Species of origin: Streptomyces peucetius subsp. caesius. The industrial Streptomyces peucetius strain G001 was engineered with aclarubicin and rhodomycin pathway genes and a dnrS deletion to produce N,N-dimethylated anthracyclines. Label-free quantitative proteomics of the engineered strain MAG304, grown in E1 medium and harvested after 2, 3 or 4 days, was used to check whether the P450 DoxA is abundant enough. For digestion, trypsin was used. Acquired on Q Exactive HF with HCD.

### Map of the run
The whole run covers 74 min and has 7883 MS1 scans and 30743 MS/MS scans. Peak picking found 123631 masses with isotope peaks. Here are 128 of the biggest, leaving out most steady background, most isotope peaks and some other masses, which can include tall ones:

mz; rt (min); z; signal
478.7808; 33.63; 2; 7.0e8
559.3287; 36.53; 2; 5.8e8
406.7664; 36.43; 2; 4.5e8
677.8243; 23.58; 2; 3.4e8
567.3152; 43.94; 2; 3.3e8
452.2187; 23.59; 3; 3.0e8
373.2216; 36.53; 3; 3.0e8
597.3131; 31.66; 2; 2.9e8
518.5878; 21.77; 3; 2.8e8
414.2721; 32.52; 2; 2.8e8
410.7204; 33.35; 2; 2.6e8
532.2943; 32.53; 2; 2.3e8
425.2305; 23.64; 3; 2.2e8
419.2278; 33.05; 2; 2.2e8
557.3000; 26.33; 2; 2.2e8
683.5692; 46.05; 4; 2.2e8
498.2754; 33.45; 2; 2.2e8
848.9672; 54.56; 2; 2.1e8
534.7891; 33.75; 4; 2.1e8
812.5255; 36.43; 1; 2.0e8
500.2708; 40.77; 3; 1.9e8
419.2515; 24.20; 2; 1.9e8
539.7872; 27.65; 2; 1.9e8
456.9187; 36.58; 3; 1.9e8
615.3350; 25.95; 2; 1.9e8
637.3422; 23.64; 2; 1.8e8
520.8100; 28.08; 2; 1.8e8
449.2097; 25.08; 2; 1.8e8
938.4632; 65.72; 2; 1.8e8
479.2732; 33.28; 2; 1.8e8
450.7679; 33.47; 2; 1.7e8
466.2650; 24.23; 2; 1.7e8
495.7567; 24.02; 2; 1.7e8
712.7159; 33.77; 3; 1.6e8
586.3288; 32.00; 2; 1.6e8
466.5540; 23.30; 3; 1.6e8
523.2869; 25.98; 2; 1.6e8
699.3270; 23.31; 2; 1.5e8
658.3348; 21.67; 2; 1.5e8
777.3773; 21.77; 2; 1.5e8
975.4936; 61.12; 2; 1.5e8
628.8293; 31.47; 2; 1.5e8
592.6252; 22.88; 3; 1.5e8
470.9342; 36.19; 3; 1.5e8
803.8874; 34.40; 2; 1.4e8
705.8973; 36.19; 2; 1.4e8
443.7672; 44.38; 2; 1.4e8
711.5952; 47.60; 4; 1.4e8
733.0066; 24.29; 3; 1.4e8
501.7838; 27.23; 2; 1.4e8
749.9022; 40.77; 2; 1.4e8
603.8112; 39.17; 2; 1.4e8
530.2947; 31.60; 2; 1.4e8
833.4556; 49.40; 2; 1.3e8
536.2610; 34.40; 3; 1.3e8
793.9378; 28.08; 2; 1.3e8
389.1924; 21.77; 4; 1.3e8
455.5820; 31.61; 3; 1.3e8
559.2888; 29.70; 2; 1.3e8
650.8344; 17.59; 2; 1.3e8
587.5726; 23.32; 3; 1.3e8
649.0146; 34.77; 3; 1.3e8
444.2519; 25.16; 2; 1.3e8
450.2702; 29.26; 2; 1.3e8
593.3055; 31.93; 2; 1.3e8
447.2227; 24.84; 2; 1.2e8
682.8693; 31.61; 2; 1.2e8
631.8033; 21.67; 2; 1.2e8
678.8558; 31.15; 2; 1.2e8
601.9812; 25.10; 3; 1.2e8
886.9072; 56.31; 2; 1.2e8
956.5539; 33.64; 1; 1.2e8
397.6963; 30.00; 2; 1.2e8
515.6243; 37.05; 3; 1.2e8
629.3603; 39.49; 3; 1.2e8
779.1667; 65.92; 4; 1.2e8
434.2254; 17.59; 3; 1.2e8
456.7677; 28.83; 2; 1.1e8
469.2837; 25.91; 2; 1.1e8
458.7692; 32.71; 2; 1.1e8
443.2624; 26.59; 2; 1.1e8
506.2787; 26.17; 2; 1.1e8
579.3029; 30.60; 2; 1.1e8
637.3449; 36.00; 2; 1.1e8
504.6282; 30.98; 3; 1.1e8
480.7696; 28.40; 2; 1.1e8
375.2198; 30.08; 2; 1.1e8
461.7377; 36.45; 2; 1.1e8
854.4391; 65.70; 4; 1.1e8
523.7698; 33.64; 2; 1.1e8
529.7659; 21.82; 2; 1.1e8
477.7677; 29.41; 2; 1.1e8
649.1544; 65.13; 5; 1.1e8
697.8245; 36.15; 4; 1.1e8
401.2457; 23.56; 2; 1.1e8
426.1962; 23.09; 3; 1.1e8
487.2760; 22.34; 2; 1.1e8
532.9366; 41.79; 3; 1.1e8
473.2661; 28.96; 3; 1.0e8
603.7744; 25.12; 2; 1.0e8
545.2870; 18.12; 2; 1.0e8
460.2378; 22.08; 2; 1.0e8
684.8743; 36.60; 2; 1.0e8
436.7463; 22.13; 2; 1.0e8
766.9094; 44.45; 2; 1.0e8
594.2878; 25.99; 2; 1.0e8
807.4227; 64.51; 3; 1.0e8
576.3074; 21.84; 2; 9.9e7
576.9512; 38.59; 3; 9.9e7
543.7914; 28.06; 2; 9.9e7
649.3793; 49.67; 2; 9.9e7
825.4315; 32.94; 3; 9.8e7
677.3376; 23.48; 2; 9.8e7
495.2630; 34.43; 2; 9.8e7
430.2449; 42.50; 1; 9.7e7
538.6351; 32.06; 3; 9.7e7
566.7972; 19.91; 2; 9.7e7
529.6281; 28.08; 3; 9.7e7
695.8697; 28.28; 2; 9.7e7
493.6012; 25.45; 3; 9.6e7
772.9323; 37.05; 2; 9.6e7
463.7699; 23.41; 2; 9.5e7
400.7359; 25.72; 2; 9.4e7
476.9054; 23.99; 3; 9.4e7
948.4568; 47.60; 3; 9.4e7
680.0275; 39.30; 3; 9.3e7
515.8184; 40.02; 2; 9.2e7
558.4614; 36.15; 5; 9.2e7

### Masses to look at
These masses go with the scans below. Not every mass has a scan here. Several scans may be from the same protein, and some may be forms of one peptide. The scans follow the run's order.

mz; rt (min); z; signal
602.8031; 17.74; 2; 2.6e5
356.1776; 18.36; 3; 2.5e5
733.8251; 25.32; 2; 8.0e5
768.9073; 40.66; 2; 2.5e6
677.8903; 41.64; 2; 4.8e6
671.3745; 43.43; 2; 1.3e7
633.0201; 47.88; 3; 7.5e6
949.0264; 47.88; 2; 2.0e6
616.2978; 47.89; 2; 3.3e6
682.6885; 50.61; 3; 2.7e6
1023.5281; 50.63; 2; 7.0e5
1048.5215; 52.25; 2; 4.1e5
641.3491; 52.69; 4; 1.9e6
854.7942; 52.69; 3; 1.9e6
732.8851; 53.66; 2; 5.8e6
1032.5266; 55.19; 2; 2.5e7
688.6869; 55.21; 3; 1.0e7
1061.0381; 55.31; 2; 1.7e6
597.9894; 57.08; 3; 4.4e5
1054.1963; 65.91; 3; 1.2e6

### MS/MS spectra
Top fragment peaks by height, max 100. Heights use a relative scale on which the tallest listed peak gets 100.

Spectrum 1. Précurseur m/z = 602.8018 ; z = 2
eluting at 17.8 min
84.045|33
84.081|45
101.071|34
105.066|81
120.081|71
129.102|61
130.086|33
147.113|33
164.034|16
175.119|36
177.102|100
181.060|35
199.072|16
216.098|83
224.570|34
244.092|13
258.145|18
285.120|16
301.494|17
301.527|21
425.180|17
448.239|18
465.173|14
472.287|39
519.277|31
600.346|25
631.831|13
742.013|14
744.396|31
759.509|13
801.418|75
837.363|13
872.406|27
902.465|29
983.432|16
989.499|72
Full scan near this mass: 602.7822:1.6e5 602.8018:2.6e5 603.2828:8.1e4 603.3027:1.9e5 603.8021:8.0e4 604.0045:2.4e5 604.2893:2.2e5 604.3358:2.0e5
Assignments: 175.12 [y(1)], 472.29 [y(4)], 600.35 [y(6)], 744.40 [y(8)], 801.42 [y(9)], 902.47 [y(10)], 989.50 [y(11)], 216.10 [b(2)], 199.07 [b(2)-NH3], 285.12 [b(3)-H2O], 84.05 [imm(Q-NH3)], 101.07 [imm(Q)]
Match: SQSTGGSGAPTVR
Reliability: 99%

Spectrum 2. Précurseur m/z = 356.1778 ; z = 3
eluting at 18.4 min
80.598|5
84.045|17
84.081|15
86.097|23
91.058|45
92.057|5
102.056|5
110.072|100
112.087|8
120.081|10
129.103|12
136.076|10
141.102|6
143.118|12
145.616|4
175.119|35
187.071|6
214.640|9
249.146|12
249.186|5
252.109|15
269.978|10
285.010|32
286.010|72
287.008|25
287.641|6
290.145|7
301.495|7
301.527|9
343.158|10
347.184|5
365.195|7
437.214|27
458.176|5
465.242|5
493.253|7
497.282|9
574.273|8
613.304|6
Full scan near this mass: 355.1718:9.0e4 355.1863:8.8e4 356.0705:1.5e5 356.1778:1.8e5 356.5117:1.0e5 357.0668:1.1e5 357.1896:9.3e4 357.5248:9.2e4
Assignments: 175.12 [y(1)], 290.15 [y(2)], 437.21 [y(3)], 574.27 [y(4)], 287.64 [y(4)(2+)], 252.11 [b(2)], 365.20 [b(3)], 493.25 [b(4)], 343.16 [y(5)-NH3(2+)], 347.18 [b(3)-H2O], 84.05 [imm(Q-NH3)], 86.10 [imm(L/I)], 110.07 [imm(H)], 112.09 [imm(R-NH3)], 120.08 [imm(F)]
Match: HNLQHFDR
Reliability: 99%

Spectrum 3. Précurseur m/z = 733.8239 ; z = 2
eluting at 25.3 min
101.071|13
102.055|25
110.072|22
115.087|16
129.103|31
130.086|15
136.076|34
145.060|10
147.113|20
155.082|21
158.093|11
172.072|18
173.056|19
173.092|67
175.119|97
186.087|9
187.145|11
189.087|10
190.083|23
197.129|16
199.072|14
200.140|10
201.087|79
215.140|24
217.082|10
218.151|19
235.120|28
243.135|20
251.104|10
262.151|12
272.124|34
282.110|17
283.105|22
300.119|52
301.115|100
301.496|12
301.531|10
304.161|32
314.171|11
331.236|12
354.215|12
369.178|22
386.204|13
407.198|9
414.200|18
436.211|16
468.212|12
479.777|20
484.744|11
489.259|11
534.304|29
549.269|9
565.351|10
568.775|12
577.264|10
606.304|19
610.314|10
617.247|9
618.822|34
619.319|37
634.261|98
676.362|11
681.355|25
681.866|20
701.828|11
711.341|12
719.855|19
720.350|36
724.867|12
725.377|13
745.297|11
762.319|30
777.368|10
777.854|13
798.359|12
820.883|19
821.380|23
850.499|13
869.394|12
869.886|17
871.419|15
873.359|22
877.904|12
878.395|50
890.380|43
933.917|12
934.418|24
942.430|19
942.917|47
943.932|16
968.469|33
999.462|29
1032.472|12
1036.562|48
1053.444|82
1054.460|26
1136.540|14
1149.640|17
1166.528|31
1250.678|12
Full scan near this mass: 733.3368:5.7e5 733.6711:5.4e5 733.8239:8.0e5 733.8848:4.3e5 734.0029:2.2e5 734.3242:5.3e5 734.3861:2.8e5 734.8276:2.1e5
Assignments: 175.12 [y(1)], 634.26 [y(5)], 762.32 [y(6)], 890.38 [y(7)], 1053.44 [y(8)], 1166.53 [y(9)], 173.06 [b(2)], 301.12 [b(3)], 414.20 [b(4)], 577.26 [b(5)], 158.09 [y(1)-NH3], 745.30 [y(6)-NH3], 873.36 [y(7)-NH3], 283.11 [b(3)-H2O], 145.06 [a(2)], 386.20 [a(4)], 549.27 [a(5)], 101.07 [imm(Q)], 136.08 [imm(Y)]
Match: N[Deamidated]GQLYQQPC[Carbamidomethyl]SDR
Reliability: 95%

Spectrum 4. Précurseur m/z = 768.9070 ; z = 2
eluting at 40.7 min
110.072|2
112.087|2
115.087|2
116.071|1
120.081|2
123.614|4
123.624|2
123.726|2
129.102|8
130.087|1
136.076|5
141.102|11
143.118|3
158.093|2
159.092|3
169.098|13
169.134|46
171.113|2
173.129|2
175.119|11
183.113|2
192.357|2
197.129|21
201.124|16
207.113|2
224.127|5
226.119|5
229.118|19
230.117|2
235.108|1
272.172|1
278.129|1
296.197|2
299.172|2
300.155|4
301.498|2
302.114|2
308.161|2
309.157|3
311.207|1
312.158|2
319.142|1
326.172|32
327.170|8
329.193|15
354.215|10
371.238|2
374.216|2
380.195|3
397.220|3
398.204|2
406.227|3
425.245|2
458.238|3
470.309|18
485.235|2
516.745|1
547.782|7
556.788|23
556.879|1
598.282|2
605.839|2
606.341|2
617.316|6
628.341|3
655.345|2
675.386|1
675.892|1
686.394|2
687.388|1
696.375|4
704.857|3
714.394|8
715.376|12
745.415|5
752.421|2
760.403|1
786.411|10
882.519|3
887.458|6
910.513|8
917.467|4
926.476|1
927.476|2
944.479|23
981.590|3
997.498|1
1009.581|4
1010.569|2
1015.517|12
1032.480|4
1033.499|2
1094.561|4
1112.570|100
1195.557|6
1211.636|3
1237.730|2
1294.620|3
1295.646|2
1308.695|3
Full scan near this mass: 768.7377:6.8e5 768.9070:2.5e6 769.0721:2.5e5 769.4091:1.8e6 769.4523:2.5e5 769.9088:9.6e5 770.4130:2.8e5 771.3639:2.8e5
Assignments: 175.12 [y(1)], 272.17 [y(2)], 329.19 [y(3)], 458.24 [y(4)], 628.34 [y(6)], 715.38 [y(7)], 786.41 [y(8)], 887.46 [y(9)], 944.48 [y(10)], 1015.52 [y(11)], 1112.57 [y(12)], 556.79 [y(12)(2+)], 1211.64 [y(13)], 1308.70 [y(14)], 229.12 [b(2)], 326.17 [b(3)], 158.09 [y(1)-NH3], 926.48 [y(10)-H2O], 997.50 [y(11)-H2O], 1094.56 [y(12)-H2O], 547.78 [y(12)-H2O(2+)], 308.16 [b(3)-H2O], 201.12 [a(2)], 141.10 [internal PA-CO], 143.12 [internal AV-CO], 169.10 [internal PA], 169.13 [internal PV-CO], 171.11 [internal AV], 197.13 [internal PV], 226.12 [internal PAG], 300.16 [internal AVE], 398.20 [internal PAGTA], 485.24 [internal PAGTAS], 112.09 [imm(R-NH3)]
Match: DLPVPAGTASAVEGPR
Reliability: 99%
Probable second peptide in the scan: RAGISAGTPVVVYDGDKGWGAAR (3+), giving 374.22 [y(4)], 617.32 [y(6)], 714.39 [b(8)], 745.42 [y(7)], 910.51 [b(10)], 1009.58 [b(11)], 1032.48 [y(10)], 1294.62 [y(12)]

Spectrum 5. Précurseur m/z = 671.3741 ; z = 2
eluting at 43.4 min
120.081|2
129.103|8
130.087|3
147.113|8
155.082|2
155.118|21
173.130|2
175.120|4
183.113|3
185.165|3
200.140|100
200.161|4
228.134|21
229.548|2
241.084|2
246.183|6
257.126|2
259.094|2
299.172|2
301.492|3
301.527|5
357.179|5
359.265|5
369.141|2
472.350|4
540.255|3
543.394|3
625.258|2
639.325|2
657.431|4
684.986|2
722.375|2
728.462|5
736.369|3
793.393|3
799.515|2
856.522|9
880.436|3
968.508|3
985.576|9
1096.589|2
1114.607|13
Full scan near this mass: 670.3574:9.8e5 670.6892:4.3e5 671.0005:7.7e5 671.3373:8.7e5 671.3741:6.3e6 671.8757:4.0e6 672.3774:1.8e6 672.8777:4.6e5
Assignments: none made
Match: unidentified

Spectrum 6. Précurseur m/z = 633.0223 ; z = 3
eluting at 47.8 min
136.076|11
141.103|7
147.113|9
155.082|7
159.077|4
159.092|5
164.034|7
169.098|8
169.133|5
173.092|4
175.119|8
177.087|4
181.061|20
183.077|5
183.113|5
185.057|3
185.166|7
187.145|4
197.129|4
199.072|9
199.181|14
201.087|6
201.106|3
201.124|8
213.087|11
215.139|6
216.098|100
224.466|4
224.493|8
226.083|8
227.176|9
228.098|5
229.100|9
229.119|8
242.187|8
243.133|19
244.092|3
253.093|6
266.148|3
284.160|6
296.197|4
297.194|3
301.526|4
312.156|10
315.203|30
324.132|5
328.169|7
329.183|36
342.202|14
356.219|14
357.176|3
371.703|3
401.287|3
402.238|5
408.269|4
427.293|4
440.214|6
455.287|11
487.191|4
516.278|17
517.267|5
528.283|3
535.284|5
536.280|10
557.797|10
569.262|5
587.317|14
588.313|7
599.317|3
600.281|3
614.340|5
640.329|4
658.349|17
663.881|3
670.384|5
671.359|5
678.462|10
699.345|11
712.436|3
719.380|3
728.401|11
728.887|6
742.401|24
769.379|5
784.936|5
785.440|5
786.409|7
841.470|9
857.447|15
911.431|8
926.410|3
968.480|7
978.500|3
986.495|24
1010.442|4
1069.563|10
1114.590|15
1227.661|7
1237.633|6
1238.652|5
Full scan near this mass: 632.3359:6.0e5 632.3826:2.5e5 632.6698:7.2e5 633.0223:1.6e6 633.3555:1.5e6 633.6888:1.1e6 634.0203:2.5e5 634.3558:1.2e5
Assignments: 147.11 [y(1)], 315.20 [y(3)], 402.24 [y(4)], 516.28 [y(6)], 587.32 [y(7)], 658.35 [y(8)], 786.41 [y(9)], 857.45 [y(10)], 986.50 [y(11)], 1114.59 [y(12)], 557.80 [y(12)(2+)], 1227.66 [y(13)], 614.34 [y(13)(2+)], 663.88 [y(14)(2+)], 728.40 [y(15)(2+)], 784.94 [y(16)(2+)], 841.47 [y(17)(2+)], 216.10 [b(2)], 329.18 [b(3)], 670.38 [b(6)], 201.12 [y(2)-NH3], 297.19 [y(3)-H2O], 769.38 [y(9)-NH3], 968.48 [y(11)-H2O], 719.38 [y(15)-H2O(2+)], 199.07 [b(2)-NH3], 312.16 [b(3)-NH3], 141.10 [internal PA-CO], 169.10 [internal PA], 173.09 [internal EA-CO], 183.08 [internal EA-H2O], 199.18 [internal LI-CO], 201.09 [internal EA], 215.14 [internal IE-CO], 227.18 [internal LI], 229.12 [internal EV], 242.19 [internal IK], 243.13 [internal IE], 342.20 [internal IEV], 356.22 [internal LIE], 455.29 [internal LIEV], 785.44 [y(16)(2+) iso1]
Match: SQLIEVIKEAQAAGGSPAK
Reliability: 99%

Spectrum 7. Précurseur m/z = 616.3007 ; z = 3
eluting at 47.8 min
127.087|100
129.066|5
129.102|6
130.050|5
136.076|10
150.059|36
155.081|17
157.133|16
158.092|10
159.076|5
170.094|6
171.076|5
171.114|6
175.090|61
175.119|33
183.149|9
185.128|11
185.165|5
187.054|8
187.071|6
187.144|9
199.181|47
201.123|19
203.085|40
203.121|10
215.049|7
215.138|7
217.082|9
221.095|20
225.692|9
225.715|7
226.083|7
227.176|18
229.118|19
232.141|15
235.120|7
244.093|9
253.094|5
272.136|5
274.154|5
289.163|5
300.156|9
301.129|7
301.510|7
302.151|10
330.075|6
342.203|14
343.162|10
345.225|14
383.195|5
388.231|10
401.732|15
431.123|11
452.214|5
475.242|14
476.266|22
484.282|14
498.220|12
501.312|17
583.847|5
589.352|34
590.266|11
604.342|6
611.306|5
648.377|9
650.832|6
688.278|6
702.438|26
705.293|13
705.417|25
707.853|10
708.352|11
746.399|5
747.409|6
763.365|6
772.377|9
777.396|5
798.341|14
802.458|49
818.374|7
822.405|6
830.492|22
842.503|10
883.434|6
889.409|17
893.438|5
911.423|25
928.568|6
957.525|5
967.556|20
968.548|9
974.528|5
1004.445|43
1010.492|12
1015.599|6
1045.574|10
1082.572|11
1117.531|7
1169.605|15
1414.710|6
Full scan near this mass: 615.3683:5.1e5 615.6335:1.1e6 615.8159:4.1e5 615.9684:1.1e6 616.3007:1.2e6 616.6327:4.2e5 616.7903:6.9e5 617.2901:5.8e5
Assignments: 175.12 [y(1)], 232.14 [y(2)], 345.23 [y(3)], 476.27 [y(4)], 589.35 [y(5)], 702.44 [y(6)], 830.49 [y(7)], 967.56 [y(8)], 484.28 [y(8)(2+)], 1082.57 [y(9)], 1169.61 [y(10)], 650.83 [y(11)(2+)], 1414.71 [y(12)], 707.85 [y(12)(2+)], 772.38 [y(13)(2+)], 203.09 [b(2)], 302.15 [b(3)], 158.09 [y(1)-NH3], 763.37 [y(13)-H2O(2+)], 175.09 [a(2)], 274.15 [a(3)], 343.16 [internal VEN], 708.35 [y(12)(2+) iso1]
Match: AMVENMSDHQILMLGR isolated at M+2
Reliability: 98%

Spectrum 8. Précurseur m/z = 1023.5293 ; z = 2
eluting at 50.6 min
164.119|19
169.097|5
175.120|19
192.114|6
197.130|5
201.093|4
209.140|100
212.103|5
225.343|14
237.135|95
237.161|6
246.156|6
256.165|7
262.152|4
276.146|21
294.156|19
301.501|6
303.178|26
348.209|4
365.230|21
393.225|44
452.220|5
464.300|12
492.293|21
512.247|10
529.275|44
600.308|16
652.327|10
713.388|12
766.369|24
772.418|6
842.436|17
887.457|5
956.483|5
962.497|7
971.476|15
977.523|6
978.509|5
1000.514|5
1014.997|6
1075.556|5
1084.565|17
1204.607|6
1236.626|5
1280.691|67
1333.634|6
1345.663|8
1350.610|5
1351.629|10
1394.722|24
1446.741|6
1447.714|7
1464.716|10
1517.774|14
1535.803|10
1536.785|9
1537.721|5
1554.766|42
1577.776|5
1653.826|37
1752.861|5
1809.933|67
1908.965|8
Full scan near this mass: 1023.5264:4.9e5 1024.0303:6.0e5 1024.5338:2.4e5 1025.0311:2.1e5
Assignments: 175.12 [y(1)], 303.18 [y(2)], 529.28 [y(4)], 600.31 [y(5)], 713.39 [y(6)], 842.44 [y(7)], 971.48 [y(8)], 1084.57 [y(9)], 1280.69 [y(11)], 1394.72 [y(12)], 1554.77 [y(13)], 1653.83 [y(14)], 1752.86 [y(15)], 1809.93 [y(16)], 1908.97 [y(17)], 237.14 [b(2)], 294.16 [b(3)], 393.23 [b(4)], 492.29 [b(5)], 652.33 [b(6)], 766.37 [b(7)], 962.50 [b(9)], 1075.56 [b(10)], 1204.61 [b(11)], 1333.63 [b(12)], 1446.74 [b(13)], 1517.77 [b(14)], 512.25 [y(4)-NH3], 1537.72 [y(13)-NH3], 276.15 [b(3)-H2O], 209.14 [a(2)], 365.23 [a(4)], 464.30 [a(5)], 1015.00 [parent-NH3(2+)], 169.10 [internal AP], 197.13 [internal PV], 212.10 [internal NP], 256.17 [internal VGV]
Match: HVGVVC[Carbamidomethyl]NPVLEELAPEQR
Reliability: 99%

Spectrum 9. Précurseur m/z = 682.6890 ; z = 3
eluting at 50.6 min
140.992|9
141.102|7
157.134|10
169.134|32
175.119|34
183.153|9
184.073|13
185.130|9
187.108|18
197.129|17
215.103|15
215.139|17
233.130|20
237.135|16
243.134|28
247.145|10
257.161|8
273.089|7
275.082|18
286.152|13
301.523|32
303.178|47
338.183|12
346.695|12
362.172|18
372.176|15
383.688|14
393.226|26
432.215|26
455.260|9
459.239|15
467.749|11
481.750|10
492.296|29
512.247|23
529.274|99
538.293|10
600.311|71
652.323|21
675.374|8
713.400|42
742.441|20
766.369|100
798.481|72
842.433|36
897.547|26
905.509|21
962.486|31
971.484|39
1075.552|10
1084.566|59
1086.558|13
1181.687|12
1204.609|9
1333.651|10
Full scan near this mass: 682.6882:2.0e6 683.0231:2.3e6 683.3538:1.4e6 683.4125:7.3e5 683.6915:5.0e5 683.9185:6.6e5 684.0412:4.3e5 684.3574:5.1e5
Same neutral mass as scan 8, in a different charge state and at about the same time. Shared peaks include that scan's y(1), y(2), y(4), y(5), y(6), y(7), y(8) and y(9).
Assignments: 175.12 [y(1)], 303.18 [y(2)], 432.22 [y(3)], 529.27 [y(4)], 600.31 [y(5)], 713.40 [y(6)], 842.43 [y(7)], 971.48 [y(8)], 1084.57 [y(9)], 237.14 [b(2)], 393.23 [b(4)], 492.30 [b(5)], 652.32 [b(6)], 766.37 [b(7)], 383.69 [b(7)(2+)], 962.49 [b(9)], 481.75 [b(9)(2+)], 538.29 [b(10)(2+)], 1204.61 [b(11)], 1333.65 [b(12)], 286.15 [y(2)-NH3], 512.25 [y(4)-NH3], 157.13 [internal LA-CO], 169.13 [internal PV-CO], 185.13 [internal LA], 197.13 [internal PV], 215.14 [internal LE-CO], 243.13 [internal LE], 275.08 [internal C[Carbamidomethyl]N], 372.18 [internal LEE]
Match: HVGVVC[Carbamidomethyl]NPVLEELAPEQR
Reliability: 99%

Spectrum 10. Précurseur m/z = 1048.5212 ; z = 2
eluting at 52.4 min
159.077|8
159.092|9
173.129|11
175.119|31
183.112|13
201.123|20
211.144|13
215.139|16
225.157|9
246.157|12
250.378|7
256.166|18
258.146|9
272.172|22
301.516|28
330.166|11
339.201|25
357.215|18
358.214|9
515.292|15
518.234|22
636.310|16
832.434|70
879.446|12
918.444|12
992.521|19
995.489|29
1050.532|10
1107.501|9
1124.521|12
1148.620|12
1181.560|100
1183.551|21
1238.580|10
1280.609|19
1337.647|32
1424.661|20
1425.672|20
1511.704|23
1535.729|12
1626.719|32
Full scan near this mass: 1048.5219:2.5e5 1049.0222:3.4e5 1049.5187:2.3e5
Assignments: 175.12 [y(1)], 246.16 [y(2)], 636.31 [y(5)], 832.43 [y(7)], 995.49 [y(8)], 1124.52 [y(9)], 1181.56 [y(10)], 1280.61 [y(11)], 1337.65 [y(12)], 1424.66 [y(13)], 1511.70 [y(14)], 1626.72 [y(15)], 256.17 [b(3)], 357.22 [b(4)], 518.23 [y(4)-NH3], 1107.50 [y(9)-NH3], 339.20 [b(4)-H2O], 173.13 [internal VT-CO], 183.11 [internal VT-H2O], 201.12 [internal VT], 215.14 [internal TL], 330.17 [internal TLD], 159.09 [imm(W)], 1425.67 [y(13) iso1]
Match: GVVTLDSSGVGEYPVTW[Dioxidation]AAR
Reliability: 85%

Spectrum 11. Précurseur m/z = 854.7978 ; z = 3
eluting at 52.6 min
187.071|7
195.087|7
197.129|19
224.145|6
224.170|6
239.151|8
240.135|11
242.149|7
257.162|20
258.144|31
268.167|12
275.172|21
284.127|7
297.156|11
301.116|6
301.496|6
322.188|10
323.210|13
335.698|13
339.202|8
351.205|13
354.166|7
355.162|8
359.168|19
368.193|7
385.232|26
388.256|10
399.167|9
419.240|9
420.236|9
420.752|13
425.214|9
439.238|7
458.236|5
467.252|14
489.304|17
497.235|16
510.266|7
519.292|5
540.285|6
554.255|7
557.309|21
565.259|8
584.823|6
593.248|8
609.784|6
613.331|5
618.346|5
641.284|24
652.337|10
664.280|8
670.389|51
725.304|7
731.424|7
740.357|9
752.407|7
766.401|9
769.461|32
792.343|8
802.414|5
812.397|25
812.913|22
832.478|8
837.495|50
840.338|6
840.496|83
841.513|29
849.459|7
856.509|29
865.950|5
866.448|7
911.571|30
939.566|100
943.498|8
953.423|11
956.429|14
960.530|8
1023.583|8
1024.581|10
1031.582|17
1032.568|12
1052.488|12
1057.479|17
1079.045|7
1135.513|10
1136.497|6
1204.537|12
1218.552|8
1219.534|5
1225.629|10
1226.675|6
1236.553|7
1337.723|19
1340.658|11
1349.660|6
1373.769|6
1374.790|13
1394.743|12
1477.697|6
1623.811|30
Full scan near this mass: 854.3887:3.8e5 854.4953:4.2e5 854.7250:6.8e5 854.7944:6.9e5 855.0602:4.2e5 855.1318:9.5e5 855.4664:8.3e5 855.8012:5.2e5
Assignments: 275.17 [y(2)], 388.26 [y(3)], 489.30 [y(4)], 618.35 [y(5)], 731.42 [y(6)], 832.48 [y(7)], 960.53 [y(8)], 1031.58 [y(9)], 584.82 [y(10)(2+)], 613.33 [y(11)(2+)], 1623.81 [y(14)], 359.17 [b(3)], 458.24 [b(4)], 557.31 [b(5)], 670.39 [b(6)], 335.70 [b(6)(2+)], 769.46 [b(7)], 385.23 [b(7)(2+)], 840.50 [b(8)], 420.75 [b(8)(2+)], 939.57 [b(9)], 1337.72 [b(12)], 1394.74 [b(13)], 766.40 [b(14)(2+)], 865.95 [b(16)(2+)], 257.16 [y(2)-H2O], 258.14 [y(2)-NH3], 911.57 [a(9)], 195.09 [internal GH], 197.13 [internal VP], 242.15 [internal LQ], 268.17 [internal AVP], 399.17 [internal PWD], 593.25 [internal PWDGH], 664.28 [internal PWDGHA], 866.45 [b(16)(2+) iso1]
Match: RSDVVIVAVPWDGHAQTLETLQK
Reliability: 99%

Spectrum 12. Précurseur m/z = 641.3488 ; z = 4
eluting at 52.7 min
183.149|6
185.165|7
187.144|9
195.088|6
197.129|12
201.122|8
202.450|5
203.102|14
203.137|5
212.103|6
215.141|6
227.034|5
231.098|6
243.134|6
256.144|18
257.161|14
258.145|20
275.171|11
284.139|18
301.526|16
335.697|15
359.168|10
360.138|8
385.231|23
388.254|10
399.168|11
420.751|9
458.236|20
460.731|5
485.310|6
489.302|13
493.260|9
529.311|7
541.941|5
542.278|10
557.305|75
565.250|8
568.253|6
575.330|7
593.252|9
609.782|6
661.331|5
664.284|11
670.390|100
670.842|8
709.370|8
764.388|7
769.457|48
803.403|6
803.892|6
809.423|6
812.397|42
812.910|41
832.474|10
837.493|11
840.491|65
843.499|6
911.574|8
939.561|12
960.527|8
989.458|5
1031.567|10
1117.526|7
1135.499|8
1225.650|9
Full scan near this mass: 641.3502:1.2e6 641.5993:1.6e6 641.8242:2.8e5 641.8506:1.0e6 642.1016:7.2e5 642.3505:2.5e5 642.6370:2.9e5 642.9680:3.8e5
The same neutral mass as scan 11, at another charge and at about the same time. Recurring here: scan 11's b(8)(2+), b(9), y(2), y(3), y(4), y(7), y(8) and y(9).
Assignments: 275.17 [y(2)], 388.25 [y(3)], 489.30 [y(4)], 832.47 [y(7)], 960.53 [y(8)], 1031.57 [y(9)], 1225.65 [y(11)], 670.84 [y(12)(2+)], 812.40 [y(14)(2+)], 541.94 [y(14)(3+)], 359.17 [b(3)], 458.24 [b(4)], 557.31 [b(5)], 670.39 [b(6)], 335.70 [b(6)(2+)], 769.46 [b(7)], 385.23 [b(7)(2+)], 840.49 [b(8)], 420.75 [b(8)(2+)], 939.56 [b(9)], 257.16 [y(2)-H2O], 258.15 [y(2)-NH3], 803.40 [y(14)-H2O(2+)], 803.89 [y(14)-NH3(2+)], 529.31 [a(5)], 195.09 [internal GH], 197.13 [internal VP], 203.10 [internal ET-CO], 231.10 [internal ET], 243.13 [internal LE], 256.14 [internal PW-CO], 284.14 [internal PW], 399.17 [internal PWD], 664.28 [internal PWDGHA]
Match: RSDVVIVAVPWDGHAQTLETLQK
Reliability: 99%

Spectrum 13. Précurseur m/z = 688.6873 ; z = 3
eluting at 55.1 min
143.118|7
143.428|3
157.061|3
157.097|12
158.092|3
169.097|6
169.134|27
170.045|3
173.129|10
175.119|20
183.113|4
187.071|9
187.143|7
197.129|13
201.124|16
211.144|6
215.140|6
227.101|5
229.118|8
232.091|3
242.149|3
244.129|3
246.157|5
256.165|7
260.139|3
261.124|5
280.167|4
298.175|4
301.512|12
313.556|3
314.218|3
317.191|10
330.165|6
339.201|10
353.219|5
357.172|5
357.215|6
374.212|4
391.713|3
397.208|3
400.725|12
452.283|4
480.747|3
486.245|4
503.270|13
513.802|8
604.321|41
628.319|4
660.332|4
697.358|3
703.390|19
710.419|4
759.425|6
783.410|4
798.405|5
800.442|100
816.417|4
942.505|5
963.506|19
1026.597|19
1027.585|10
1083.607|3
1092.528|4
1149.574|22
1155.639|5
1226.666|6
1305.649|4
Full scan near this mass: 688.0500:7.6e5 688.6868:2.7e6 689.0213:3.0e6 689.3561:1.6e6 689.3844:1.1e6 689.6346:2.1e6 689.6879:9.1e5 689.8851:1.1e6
Against scan 10, this peptide measures about 31.99 Da lighter. Shared peaks include scan 10's b(3), b(4), y(1) and y(2). Shifted by that mass: that scan's y(5) to 604.32, y(7) to 800.44, y(8) to 963.51, y(10) to 1149.57, y(12) to 1305.65.
Assignments: 175.12 [y(1)], 246.16 [y(2)], 317.19 [y(3)], 503.27 [y(4)], 604.32 [y(5)], 703.39 [y(6)], 800.44 [y(7)], 400.73 [y(7)(2+)], 963.51 [y(8)], 1149.57 [y(10)], 1305.65 [y(12)], 157.10 [b(2)], 256.17 [b(3)], 357.22 [b(4)], 816.42 [b(9)], 158.09 [y(1)-NH3], 486.25 [y(4)-NH3], 783.41 [y(7)-NH3], 391.71 [y(7)-H2O(2+)], 339.20 [b(4)-H2O], 452.28 [b(5)-H2O], 798.41 [b(9)-H2O], 169.13 [internal PV-CO], 173.13 [internal VT-CO], 183.11 [internal VT-H2O], 187.07 [internal GE], 187.14 [internal TL-CO], 197.13 [internal PV], 201.12 [internal VT], 215.14 [internal TL], 229.12 [internal LD], 232.09 [internal SSG], 244.13 [internal SGV], 261.12 [internal YP], 280.17 [internal PVT-H2O], 298.18 [internal PVT], 330.17 [internal TLD]
Match: GVVTLDSSGVGEYPVTWAAR
Reliability: 99%

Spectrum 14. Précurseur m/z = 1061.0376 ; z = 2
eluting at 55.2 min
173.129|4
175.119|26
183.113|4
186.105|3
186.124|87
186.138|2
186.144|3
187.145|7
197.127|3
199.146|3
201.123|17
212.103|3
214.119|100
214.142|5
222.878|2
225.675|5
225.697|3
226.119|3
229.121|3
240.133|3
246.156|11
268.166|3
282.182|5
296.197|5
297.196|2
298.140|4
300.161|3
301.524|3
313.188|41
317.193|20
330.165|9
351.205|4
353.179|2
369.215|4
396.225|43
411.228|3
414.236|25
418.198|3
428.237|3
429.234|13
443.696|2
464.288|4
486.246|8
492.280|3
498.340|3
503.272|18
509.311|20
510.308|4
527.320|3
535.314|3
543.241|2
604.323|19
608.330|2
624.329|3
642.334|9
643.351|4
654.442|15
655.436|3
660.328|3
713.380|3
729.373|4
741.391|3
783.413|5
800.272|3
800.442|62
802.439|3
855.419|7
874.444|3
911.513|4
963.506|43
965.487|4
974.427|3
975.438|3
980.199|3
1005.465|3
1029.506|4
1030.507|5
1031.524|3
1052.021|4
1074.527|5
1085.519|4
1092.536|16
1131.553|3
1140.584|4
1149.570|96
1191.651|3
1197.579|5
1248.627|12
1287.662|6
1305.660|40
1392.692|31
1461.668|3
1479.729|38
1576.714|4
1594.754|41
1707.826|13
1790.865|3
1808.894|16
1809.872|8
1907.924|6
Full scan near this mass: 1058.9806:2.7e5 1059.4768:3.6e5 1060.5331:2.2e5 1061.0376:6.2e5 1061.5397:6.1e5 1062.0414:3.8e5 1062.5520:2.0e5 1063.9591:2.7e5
Against scan 13, this peptide measures about 57.02 Da heavier. Shared peaks include that scan's y(2), y(3), y(4), y(5), y(7), y(8), y(10) and y(12). Moved by the same mass: scan 13's b(2) to 214.12, b(3) to 313.19, b(4) to 414.24.
Assignments: 175.12 [y(1)], 246.16 [y(2)], 317.19 [y(3)], 503.27 [y(4)], 604.32 [y(5)], 800.44 [y(7)], 963.51 [y(8)], 1149.57 [y(10)], 1248.63 [y(11)], 1305.66 [y(12)], 1392.69 [y(13)], 1479.73 [y(14)], 1594.75 [y(15)], 1707.83 [y(16)], 1808.89 [y(17)], 214.12 [b(2)], 313.19 [b(3)], 414.24 [b(4)], 527.32 [b(5)], 729.37 [b(7)], 486.25 [y(4)-NH3], 783.41 [y(7)-NH3], 1074.53 [y(9)-H2O], 1131.55 [y(10)-H2O], 1790.87 [y(17)-H2O], 396.23 [b(4)-H2O], 509.31 [b(5)-H2O], 624.33 [b(6)-H2O], 855.42 [b(9)-H2O], 186.12 [a(2)], 1052.02 [parent-H2O(2+)], 173.13 [internal VT-CO], 183.11 [internal VT-H2O], 197.13 [internal PV], 199.15 [internal VV], 201.12 [internal VT], 330.17 [internal TLD], 429.23 [internal VTLD]
Match: [Carbamidomethyl]-GVVTLDSSGVGEYPVTWAAR
Reliability: 75%

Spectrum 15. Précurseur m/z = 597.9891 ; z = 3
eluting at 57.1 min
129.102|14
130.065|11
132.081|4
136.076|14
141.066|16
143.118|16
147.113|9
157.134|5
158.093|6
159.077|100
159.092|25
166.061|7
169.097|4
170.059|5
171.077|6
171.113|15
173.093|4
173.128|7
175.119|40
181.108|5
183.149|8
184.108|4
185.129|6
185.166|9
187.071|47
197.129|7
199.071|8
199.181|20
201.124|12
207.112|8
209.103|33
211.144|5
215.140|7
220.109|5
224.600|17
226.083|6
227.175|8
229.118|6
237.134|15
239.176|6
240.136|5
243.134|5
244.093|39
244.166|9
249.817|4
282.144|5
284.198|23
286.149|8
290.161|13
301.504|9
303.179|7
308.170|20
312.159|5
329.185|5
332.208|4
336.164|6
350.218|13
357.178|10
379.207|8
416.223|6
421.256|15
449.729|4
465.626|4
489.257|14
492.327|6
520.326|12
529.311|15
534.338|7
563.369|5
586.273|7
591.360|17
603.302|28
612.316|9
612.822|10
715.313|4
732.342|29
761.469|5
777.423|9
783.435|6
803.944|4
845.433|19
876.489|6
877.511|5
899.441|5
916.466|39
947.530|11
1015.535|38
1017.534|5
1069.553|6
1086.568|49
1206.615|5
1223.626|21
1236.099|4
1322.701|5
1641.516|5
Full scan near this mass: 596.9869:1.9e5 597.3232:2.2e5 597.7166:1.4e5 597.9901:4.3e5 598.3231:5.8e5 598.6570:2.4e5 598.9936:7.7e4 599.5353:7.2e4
Assignments: 175.12 [y(1)], 303.18 [y(2)], 489.26 [y(3)], 603.30 [y(4)], 732.34 [y(5)], 845.43 [y(6)], 916.47 [y(7)], 1015.54 [y(8)], 1086.57 [y(9)], 1223.63 [y(10)], 612.32 [y(10)(2+)], 1322.70 [y(11)], 187.07 [b(2)], 244.09 [b(3)], 357.18 [b(4)], 777.42 [b(8)], 876.49 [b(9)], 947.53 [b(10)], 158.09 [y(1)-NH3], 286.15 [y(2)-NH3], 586.27 [y(4)-NH3], 715.31 [y(5)-NH3], 899.44 [y(7)-NH3], 449.73 [y(7)-H2O(2+)], 1069.55 [y(9)-NH3], 1206.62 [y(10)-NH3], 226.08 [b(3)-H2O], 159.08 [a(2)], 329.19 [a(4)], 143.12 [internal GL-CO], 157.13 [internal AL-CO], 171.11 [internal GL], 181.11 [internal HA-CO], 185.13 [internal AL], 199.18 [internal LL-CO], 209.10 [internal HA], 215.14 [internal LE-CO], 227.18 [internal LL], 237.13 [internal VH], 243.13 [internal LE], 284.20 [internal GLL], 308.17 [internal VHA], 350.22 [internal LVH], 379.21 [internal HAVA], 421.26 [internal LVHA], 159.09 [imm(W)], 612.82 [y(10)(2+) iso1]
Match: DAGLLVHAVALENWQR
Reliability: 99%
Source protein: NAD(+) diphosphatase (nudC, A0ABY6IEX2)

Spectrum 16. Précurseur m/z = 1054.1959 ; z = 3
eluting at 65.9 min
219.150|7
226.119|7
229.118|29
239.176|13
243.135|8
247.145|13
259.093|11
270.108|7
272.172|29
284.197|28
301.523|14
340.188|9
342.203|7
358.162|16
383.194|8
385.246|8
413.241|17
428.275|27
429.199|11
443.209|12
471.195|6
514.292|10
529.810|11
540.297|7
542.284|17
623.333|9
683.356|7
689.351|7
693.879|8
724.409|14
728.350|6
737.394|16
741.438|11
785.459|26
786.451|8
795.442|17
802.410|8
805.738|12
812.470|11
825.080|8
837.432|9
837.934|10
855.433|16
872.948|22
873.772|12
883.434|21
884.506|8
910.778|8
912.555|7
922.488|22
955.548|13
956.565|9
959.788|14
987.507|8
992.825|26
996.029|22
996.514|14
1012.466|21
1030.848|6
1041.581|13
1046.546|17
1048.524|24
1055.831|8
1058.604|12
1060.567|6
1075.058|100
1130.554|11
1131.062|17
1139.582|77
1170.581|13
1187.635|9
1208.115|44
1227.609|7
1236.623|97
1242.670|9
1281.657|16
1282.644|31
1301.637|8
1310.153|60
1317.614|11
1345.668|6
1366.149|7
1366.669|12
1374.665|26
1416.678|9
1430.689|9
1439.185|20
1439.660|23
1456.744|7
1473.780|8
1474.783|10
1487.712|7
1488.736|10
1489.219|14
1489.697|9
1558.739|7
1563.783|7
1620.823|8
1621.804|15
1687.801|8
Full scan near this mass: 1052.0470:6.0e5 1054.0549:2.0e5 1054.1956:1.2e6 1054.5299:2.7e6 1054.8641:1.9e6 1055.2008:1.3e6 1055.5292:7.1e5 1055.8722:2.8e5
Assignments: 272.17 [y(2)], 428.28 [y(3)], 741.44 [y(6)], 812.47 [y(7)], 1058.60 [y(9)], 529.81 [y(9)(2+)], 693.88 [y(12)(2+)], 1473.78 [y(13)], 737.39 [y(13)(2+)], 837.43 [y(15)(2+)], 872.95 [y(16)(2+)], 922.49 [y(17)(2+)], 996.03 [y(18)(2+)], 1046.55 [y(19)(2+)], 1075.06 [y(20)(2+)], 1139.58 [y(21)(2+)], 1208.12 [y(22)(2+)], 1236.62 [y(23)(2+)], 1310.15 [y(24)(2+)], 1374.67 [y(25)(2+)], 1439.19 [y(26)(2+)], 1488.74 [y(27)(2+)], 992.83 [y(27)(3+)], 284.20 [b(3)], 413.24 [b(4)], 542.28 [b(5)], 689.35 [b(6)], 883.43 [b(8)], 1012.47 [b(9)], 1317.61 [b(12)], 1416.68 [b(13)], 1487.71 [b(14)], 1558.74 [b(15)], 1687.80 [b(16)], 540.30 [y(4)-NH3], 724.41 [y(6)-NH3], 795.44 [y(7)-NH3], 1041.58 [y(9)-NH3], 1456.74 [y(13)-NH3], 987.51 [y(18)-NH3(2+)], 1131.06 [y(21)-NH3(2+)], 1227.61 [y(23)-H2O(2+)], 1301.64 [y(24)-NH3(2+)], 1366.15 [y(25)-NH3(2+)], 1430.69 [y(26)-NH3(2+)], 728.35 [b(7)-H2O], 385.25 [a(4)], 855.43 [a(8)], 1048.52 [parent-NH3(3+)], 219.15 [internal FV-CO], 229.12 [internal VE], 243.14 [internal LE], 247.15 [internal FV], 259.09 [internal EE], 342.20 [internal LVE], 358.16 [internal VEE], 471.20 [internal EFGH], 837.93 [y(15)(2+) iso1], 1474.78 [y(13) iso1]
Match: ALVEEFGHEGTFVAAESAQEFVAALERPR
Reliability: 99%

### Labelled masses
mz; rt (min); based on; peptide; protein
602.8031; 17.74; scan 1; SQSTGGSGAPTVR; -
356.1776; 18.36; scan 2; HNLQHFDR; -
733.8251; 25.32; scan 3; N[Deamidated]GQLYQQPC[Carbamidomethyl]SDR; -
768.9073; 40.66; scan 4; DLPVPAGTASAVEGPR; -
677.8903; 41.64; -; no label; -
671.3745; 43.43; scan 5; no label; -
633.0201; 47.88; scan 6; SQLIEVIKEAQAAGGSPAK; -
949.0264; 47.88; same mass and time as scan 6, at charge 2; SQLIEVIKEAQAAGGSPAK; -
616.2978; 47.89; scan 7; AMVENMSDHQILMLGR isolated at M+2; -
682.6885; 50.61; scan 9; HVGVVC[Carbamidomethyl]NPVLEELAPEQR; -
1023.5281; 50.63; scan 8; HVGVVC[Carbamidomethyl]NPVLEELAPEQR; -
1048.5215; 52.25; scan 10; GVVTLDSSGVGEYPVTW[Dioxidation]AAR; -
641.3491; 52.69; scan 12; RSDVVIVAVPWDGHAQTLETLQK; -
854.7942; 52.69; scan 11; RSDVVIVAVPWDGHAQTLETLQK; -
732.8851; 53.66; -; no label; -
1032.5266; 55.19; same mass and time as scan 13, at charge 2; GVVTLDSSGVGEYPVTWAAR; -
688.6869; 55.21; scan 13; GVVTLDSSGVGEYPVTWAAR; -
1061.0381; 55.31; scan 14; [Carbamidomethyl]-GVVTLDSSGVGEYPVTWAAR (uncertain); -
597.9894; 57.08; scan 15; DAGLLVHAVALENWQR; nudC
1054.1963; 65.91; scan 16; ALVEEFGHEGTFVAAESAQEFVAALERPR; -